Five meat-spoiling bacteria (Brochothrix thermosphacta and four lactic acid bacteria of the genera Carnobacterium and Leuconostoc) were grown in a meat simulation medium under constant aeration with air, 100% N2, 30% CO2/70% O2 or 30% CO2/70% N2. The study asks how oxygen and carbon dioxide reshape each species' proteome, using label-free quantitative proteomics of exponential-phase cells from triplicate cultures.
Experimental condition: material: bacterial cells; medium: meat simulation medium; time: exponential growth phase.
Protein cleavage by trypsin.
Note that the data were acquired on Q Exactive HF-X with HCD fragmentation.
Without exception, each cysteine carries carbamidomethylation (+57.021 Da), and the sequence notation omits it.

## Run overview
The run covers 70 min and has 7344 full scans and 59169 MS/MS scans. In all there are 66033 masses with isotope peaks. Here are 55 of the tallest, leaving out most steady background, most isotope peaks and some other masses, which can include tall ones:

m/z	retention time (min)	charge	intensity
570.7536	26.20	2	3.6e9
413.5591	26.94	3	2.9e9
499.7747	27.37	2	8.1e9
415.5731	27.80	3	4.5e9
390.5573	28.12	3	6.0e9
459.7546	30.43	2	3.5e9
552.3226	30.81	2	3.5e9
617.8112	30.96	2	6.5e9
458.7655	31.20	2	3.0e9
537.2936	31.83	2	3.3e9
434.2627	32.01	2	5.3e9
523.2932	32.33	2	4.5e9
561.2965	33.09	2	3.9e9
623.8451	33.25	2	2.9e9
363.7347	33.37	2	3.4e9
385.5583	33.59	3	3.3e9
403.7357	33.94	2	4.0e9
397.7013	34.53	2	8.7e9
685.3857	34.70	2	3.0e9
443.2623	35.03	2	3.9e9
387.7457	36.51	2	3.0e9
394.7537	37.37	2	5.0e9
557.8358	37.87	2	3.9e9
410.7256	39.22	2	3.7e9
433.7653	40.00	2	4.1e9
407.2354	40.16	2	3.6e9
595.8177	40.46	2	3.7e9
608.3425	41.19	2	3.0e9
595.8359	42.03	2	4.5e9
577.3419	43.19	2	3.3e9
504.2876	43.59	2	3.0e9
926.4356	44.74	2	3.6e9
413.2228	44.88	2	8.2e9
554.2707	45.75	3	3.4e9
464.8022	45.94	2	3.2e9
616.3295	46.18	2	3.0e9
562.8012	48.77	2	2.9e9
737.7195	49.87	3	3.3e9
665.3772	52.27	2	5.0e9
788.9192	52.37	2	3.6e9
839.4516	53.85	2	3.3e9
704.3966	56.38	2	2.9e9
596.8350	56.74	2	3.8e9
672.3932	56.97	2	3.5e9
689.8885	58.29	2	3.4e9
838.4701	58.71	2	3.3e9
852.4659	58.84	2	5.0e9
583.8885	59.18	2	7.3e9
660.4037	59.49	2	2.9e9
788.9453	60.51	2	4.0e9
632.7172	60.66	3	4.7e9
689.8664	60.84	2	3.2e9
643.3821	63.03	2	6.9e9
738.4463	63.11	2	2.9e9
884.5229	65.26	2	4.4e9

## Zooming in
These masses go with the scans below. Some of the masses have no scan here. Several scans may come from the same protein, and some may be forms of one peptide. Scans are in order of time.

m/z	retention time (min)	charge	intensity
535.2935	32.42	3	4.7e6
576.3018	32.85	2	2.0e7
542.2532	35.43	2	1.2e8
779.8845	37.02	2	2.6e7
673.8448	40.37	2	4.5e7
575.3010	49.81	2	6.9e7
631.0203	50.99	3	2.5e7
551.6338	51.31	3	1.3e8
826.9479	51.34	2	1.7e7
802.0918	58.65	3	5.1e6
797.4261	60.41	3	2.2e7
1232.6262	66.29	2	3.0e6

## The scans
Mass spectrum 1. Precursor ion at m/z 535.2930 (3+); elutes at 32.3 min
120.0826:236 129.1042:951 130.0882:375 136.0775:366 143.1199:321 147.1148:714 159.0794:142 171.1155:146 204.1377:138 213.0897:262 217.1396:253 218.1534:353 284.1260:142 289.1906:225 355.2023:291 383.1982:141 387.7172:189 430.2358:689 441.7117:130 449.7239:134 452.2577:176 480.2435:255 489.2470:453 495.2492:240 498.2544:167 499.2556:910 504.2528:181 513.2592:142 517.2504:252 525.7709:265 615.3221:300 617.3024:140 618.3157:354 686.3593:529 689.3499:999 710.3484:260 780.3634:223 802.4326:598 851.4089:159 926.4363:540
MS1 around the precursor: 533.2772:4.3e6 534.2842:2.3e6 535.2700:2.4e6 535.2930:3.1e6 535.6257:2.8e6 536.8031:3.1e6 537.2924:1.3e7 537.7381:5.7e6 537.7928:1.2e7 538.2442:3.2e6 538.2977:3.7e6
Fragment annotation: y_1 +K = 147.1148, y_4 +PGE = 430.2358, y_6 +ST = 618.3157, y_7 +A = 689.3499, y_8 +I = 802.4326, y_1-H2O = 129.1042, y_1-NH3 = 130.0882, y_5-H2O = 513.2592, internal-PGE = 284.1260
Likeliest peptide: LKGNM[+15.9949]EIIASTPGEK
Estimated confidence: probable, 90%

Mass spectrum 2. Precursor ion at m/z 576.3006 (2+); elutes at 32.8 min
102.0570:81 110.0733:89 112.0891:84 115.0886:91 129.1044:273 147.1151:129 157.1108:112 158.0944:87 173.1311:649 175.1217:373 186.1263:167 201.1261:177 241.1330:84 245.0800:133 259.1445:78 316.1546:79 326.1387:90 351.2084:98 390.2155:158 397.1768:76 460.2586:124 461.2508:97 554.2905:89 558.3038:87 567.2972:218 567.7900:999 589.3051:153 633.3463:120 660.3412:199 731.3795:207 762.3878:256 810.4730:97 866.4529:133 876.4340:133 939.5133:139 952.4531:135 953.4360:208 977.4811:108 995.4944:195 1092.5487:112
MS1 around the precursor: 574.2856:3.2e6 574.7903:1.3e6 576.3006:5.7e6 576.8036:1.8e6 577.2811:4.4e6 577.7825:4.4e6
Fragment annotation: y_1 +R = 175.1217, y_3 +NT = 390.2155, y_7 = 866.4529, y_8 +E = 995.4944, b_5 = 633.3463, b_6 +E = 762.3878, b_7 +N = 876.4340, b_8 +T = 977.4811, y_1-H2O = 157.1108, y_1-NH3 = 158.0944, y_2-NH3 = 259.1445, precursor-H2O 2+ = 567.2972, precursor-NH3 2+ = 567.7900, imm(E) = 102.0570, imm(R-NH3) = 112.0891
Likeliest peptide: REFSLENTR
Estimated confidence: secure, 99%
Likely interfering peptide: TVDFTENAQK/2 at m/z 576.79, with y_1 = 147.1151, b_2 = 201.1261, b_3 = 316.1546, y_4 = 460.2586, y_5 = 589.3051, y_8 = 952.4531

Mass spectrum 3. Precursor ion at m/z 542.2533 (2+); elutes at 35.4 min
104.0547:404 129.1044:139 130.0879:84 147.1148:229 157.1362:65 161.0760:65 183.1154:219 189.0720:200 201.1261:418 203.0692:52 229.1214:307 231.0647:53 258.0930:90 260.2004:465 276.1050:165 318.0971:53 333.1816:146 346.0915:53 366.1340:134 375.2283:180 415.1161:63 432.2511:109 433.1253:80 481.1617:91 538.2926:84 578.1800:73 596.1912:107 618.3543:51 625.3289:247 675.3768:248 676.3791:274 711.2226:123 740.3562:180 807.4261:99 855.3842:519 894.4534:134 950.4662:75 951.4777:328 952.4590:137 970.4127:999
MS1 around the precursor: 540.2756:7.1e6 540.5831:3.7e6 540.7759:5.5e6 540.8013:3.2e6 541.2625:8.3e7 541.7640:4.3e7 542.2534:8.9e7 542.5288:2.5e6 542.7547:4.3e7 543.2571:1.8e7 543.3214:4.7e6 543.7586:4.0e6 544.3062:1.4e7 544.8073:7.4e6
Fragment annotation: y_1 +K = 147.1148, y_2 +L = 260.2004, y_3 +D = 375.2283, y_4 +Y = 538.2926, y_5 +S = 625.3289, y_6 +D = 740.3562, y_7 +D = 855.3842, y_8 +D = 970.4127, b_2 +ID = 229.1214, y_1-H2O = 129.1044, y_1-NH3 = 130.0879, a_2 = 201.1261, internal-DS = 203.0692, internal-DD = 231.0647, internal-DDS = 318.0971, internal-DDD = 346.0915, internal-DSY = 366.1340, internal-DDDS = 433.1253, internal-DDSY = 481.1617
Likeliest peptide: IDDDSYDLK
Estimated confidence: secure, 99%
Likely interfering peptide: MGSMGSVVGEK/2 at m/z 541.26, with b_2 = 189.0720, b_3 = 276.1050, y_3 = 333.1816, y_4 = 432.2511, y_6 = 618.3543, y_7 = 675.3768

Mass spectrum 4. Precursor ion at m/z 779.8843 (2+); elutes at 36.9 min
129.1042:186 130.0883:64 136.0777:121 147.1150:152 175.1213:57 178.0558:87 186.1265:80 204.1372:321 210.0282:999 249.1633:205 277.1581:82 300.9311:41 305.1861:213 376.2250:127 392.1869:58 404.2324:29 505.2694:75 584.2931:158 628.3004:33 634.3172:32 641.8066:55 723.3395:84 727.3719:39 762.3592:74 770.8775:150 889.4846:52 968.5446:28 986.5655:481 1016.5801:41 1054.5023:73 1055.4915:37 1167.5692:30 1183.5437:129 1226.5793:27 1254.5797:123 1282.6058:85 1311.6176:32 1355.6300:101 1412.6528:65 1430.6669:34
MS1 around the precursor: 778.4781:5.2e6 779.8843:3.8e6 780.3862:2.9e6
Fragment annotation: y_1 +K = 147.1150, y_2 +G = 204.1372, y_3 +T = 305.1861, y_4 +A = 376.2250, y_5 +E = 505.2694, y_6 +E = 634.3172, y_8 +RV = 889.4846, y_10 +YD = 1167.5692, y_10 2+ = 584.2931, y_11 +D = 1282.6058, y_11 2+ = 641.8066, y_12 2+ +Y = 723.3395, b_2 +LY = 277.1581, b_3 +D = 392.1869, b_8 = 1054.5023, b_9 +E = 1183.5437, b_10 +A = 1254.5797, b_11 +T = 1355.6300, b_12 +G = 1412.6528, y_1-H2O = 129.1042, y_1-NH3 = 130.0883, y_2-H2O = 186.1265, a_2 = 249.1633, a_10 = 1226.5793, precursor-H2O 2+ = 770.8775, imm(Y) = 136.0777
Likeliest peptide: LYDYDRVEEATGK
Estimated confidence: secure, 99%

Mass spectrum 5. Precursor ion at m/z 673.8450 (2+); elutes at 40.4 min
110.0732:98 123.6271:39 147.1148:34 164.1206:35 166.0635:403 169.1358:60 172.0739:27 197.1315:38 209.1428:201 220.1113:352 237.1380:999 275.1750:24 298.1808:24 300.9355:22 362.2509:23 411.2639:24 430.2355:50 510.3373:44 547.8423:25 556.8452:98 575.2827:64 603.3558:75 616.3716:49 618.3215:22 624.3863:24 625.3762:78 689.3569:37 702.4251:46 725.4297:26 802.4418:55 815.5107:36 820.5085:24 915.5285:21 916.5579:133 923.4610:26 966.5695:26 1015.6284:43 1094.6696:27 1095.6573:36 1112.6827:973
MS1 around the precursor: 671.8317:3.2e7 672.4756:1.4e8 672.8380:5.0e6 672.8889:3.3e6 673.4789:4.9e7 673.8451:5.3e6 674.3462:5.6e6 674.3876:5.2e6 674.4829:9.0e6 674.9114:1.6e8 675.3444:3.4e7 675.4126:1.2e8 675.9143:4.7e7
Against scan 1, this peptide measures about 257.18 Da lighter. Shared peaks include scan 1's y_1, y_4, y_6, y_7 and y_8.
Fragment annotation: y_1 +K = 147.1148, y_4 +PGE = 430.2355, y_6 +ST = 618.3215, y_7 +A = 689.3569, y_8 +I = 802.4418, y_9 +I = 915.5285, b_2 +GN = 172.0739
Likeliest peptide: GNMEIIASTPGEK
Estimated confidence: probable, 90%

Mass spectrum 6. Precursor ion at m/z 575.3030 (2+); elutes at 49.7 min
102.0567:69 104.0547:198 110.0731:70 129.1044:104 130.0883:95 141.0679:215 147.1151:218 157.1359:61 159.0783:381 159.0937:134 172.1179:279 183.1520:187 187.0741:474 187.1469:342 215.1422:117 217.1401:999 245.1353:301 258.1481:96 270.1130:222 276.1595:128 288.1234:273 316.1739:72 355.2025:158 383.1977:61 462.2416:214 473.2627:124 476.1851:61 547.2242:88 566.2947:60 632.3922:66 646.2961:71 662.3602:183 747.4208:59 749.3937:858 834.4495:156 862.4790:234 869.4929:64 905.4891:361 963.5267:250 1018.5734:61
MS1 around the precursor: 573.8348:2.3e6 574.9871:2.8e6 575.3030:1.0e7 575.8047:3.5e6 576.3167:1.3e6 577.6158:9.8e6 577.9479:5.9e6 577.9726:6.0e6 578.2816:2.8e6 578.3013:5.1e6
Fragment annotation: y_1 +K = 147.1151, y_2 +E = 276.1595, y_3 +W = 462.2416, y_5 +SL = 662.3602, y_6 +S = 749.3937, y_7 +L = 862.4790, y_8 +T = 963.5267, b_2 +GE = 187.0741, b_3 +T = 288.1234, y_1-H2O = 129.1044, y_1-NH3 = 130.0883, y_2-H2O = 258.1481, y_8-H2O 2+ = 473.2627, b_3-H2O = 270.1130, b_4-H2O = 383.1977, a_2 = 159.0783, precursor-H2O 2+ = 566.2947, internal-TL-CO = 187.1469, internal-TL = 215.1422, imm(E) = 102.0567, imm(W) = 159.0937
Likeliest peptide: GETLSSLWEK
Estimated confidence: secure, 99%

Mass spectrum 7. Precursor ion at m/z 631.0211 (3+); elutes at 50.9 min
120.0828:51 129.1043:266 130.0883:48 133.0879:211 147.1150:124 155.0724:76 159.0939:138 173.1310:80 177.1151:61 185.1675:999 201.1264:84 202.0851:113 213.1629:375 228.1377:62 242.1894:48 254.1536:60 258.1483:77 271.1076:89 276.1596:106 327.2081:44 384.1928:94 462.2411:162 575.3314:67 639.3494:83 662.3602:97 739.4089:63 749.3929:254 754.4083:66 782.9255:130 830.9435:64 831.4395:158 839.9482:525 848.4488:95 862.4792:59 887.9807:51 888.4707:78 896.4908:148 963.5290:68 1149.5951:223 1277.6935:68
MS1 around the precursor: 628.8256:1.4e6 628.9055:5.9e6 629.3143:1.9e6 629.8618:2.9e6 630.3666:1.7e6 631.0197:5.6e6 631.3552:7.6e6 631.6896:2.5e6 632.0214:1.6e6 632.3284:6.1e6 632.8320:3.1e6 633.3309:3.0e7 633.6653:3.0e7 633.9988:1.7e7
Relative to scan 6, the neutral mass is about 741.45 Da heavier. Shared peaks include that scan's y_1, y_2, y_3, y_5, y_6, y_7 and y_8.
Fragment annotation: y_1 +K = 147.1150, y_2 +E = 276.1596, y_3 +W = 462.2411, y_4 +L = 575.3314, y_5 +S = 662.3602, y_6 +S = 749.3929, y_7 +L = 862.4792, y_8 +T = 963.5290, y_10 +GE = 1149.5951, y_11 +K = 1277.6935, y_11 2+ = 639.3494, y_13 2+ +SL = 739.4089, y_14 2+ +S = 782.9255, y_15 2+ +N = 839.9482, y_16 2+ +L = 896.4908, b_2 +VL = 213.1629, b_3 +N = 327.2081, y_1-H2O = 129.1043, y_1-NH3 = 130.0883, y_2-H2O = 258.1483, y_15-H2O 2+ = 830.9435, y_15-NH3 2+ = 831.4395, y_16-NH3 2+ = 887.9807, a_2 = 185.1675, internal-SL-CO = 173.1310, internal-SL = 201.1264, internal-NS = 202.0851, internal-LN = 228.1377, internal-LK = 242.1894, imm(W) = 159.0939
Likeliest peptide: VLNSSLKGETLSSLWEK
Estimated confidence: secure, 99%

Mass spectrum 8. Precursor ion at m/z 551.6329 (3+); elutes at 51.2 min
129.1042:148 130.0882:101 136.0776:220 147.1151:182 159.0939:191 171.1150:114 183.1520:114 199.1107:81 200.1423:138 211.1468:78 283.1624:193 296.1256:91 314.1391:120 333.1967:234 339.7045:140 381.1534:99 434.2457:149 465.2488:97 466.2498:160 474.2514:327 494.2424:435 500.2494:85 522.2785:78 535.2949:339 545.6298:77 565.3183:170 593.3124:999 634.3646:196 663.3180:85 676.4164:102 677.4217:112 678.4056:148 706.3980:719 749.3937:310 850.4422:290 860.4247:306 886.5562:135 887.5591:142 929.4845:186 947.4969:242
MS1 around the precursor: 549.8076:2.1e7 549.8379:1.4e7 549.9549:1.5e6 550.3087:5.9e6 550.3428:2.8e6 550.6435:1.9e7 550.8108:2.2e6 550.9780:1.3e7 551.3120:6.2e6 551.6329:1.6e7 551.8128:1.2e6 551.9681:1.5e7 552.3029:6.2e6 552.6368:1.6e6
Fragment annotation: y_1 +K = 147.1151, y_2 +W = 333.1967, y_3 +T = 434.2457, y_4 +T = 535.2949, y_5 +V = 634.3646, y_6 +D = 749.3937, y_7 +T = 850.4422, y_8 +P = 947.4969, y_8 2+ = 474.2514, b_4 = 381.1534, b_5 +L = 494.2424, b_6 +V = 593.3124, b_7 +L = 706.3980, y_1-H2O = 129.1042, y_1-NH3 = 130.0882, y_8-H2O = 929.4845, y_8-H2O 2+ = 465.2488, y_9-NH3 2+ = 522.2785, a_5 = 466.2498, a_6 = 565.3183, a_7 = 678.4056, precursor-H2O 3+ = 545.6298, internal-PT-CO = 171.1150, internal-LP-CO = 183.1520, internal-PT = 199.1107, internal-LP = 211.1468, internal-PTD-H2O = 296.1256, internal-PTD = 314.1391, imm(W) = 159.0939
Likeliest peptide: AGDHLVLPTDVTTWK
Estimated confidence: secure, 99%

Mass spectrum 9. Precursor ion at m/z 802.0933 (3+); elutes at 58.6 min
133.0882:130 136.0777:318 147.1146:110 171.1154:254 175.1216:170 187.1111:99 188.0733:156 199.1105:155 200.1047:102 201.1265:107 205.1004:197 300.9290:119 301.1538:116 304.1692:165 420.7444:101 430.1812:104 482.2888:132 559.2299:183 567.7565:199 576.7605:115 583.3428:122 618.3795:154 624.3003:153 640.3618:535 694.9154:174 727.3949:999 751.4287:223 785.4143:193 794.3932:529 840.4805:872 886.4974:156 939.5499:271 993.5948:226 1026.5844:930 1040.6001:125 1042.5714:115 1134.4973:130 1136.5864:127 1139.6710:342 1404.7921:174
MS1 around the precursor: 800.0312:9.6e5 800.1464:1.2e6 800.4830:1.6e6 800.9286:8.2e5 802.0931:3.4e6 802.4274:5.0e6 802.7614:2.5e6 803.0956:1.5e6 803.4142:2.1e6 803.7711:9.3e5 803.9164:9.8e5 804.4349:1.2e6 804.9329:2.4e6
Fragment annotation: y_1 +R = 175.1216, y_4 +GHI = 482.2888, y_5 +T = 583.3428, y_6 +G = 640.3618, y_7 +S = 727.3949, y_8 +I = 840.4805, y_8 2+ = 420.7444, y_9 +V = 939.5499, y_10 +S = 1026.5844, y_11 +I = 1139.6710, y_17 2+ = 886.4974, b_3 +GAA = 200.1047, b_4 +T = 301.1538, b_5-H2O = 430.1812, b_12-H2O = 1134.4973, internal-SV = 187.1111, internal-IS = 201.1265, imm(Y) = 136.0777
Likeliest peptide: GAATM[+15.9949]NATGPYTLISVISGTGHIR
Estimated confidence: probable, 90%

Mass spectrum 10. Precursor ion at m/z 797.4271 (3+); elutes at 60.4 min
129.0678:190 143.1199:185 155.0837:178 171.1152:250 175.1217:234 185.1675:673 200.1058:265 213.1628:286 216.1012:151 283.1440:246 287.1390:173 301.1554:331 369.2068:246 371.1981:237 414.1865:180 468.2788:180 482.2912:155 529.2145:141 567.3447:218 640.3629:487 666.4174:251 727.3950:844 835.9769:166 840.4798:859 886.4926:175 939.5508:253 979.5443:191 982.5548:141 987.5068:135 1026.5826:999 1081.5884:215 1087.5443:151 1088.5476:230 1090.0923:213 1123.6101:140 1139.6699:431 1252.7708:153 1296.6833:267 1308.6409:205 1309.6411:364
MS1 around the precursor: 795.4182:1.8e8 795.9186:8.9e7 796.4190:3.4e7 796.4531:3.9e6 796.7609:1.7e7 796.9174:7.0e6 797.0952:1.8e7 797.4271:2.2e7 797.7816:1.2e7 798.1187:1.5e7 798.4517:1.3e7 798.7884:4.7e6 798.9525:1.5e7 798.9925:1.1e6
Fragment annotation: y_1 +R = 175.1217, y_4 +GHI = 482.2912, y_6 +GT = 640.3629, y_7 +S = 727.3950, y_8 +I = 840.4798, y_9 +V = 939.5508, y_10 +S = 1026.5826, y_11 +I = 1139.6699, y_16 2+ = 835.9769, y_19 2+ +N[+0.9840]AT = 979.5443, b_2 +GA = 129.0678, b_3 +A = 200.1058, b_4 +T = 301.1554, b_4-H2O = 283.1440, b_5-H2O = 414.1865, b_6-H2O = 529.2145, internal-GP = 155.0837, internal-VI-CO = 185.1675, internal-VI = 213.1628, internal-GTG = 216.1012
Likeliest peptide: GAATMN[+0.9840]ATGPYTLISVISGTGHIR selected as M+1
Estimated confidence: uncertain, 55%
Also possible: GAATMNATGPYTLISVISGTGHIR selected as M+2 (outside chance, 35%)

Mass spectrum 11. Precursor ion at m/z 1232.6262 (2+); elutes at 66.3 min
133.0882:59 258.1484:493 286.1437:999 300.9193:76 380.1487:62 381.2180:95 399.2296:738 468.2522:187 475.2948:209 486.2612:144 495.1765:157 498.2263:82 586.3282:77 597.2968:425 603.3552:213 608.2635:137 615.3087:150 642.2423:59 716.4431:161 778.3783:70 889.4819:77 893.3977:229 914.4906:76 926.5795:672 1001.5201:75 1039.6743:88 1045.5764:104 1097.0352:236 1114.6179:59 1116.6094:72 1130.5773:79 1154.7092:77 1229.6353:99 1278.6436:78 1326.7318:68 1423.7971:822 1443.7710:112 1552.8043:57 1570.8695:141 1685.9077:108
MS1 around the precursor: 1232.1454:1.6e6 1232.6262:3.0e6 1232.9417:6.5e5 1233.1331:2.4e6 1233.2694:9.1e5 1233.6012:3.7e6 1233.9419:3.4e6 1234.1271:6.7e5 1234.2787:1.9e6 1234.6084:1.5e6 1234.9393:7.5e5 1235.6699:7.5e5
Fragment annotation: y_7 = 914.4906, y_8 +S = 1001.5201, y_10 +VE = 1229.6353, y_12 +TL = 1443.7710
Likeliest peptide: VISENMSM[+15.9949]ITLVESPYFNVFK
Estimated confidence: outside chance, 35%
Also possible: VISENM[+15.9949]SMITLVESPYFNVFK (outside chance, 25%); other (uncertain, 40%)

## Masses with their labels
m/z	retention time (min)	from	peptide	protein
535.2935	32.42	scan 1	LKGNM[+15.9949]EIIASTPGEK	manA
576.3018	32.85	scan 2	REFSLENTR	fusA
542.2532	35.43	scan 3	IDDDSYDLK	manA
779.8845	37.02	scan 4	LYDYDRVEEATGK	manA
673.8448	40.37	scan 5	GNMEIIASTPGEK	manA
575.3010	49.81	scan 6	GETLSSLWEK	manA
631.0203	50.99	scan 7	VLNSSLKGETLSSLWEK	manA
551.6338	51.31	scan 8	AGDHLVLPTDVTTWK	manA
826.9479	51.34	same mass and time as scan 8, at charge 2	AGDHLVLPTDVTTWK	manA
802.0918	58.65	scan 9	GAATM[+15.9949]NATGPYTLISVISGTGHIR	manA
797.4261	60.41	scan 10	GAATMN[+0.9840]ATGPYTLISVISGTGHIR selected as M+1 (uncertain)	manA
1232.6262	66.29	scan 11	VISENMSM[+15.9949]ITLVESPYFNVFK (only a guess)	manA, if the peptide is right

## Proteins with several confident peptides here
- Scans 1, 3, 4, 5, 6, 7, 8, 9 and 10: 8 peptides of Mannose-6-phosphate isomerase (manA, A0A1D2LZA3). These scans cover residues 50-66, 192-204 and 256-318 of its 320 residues. Scan 11 may belong here too.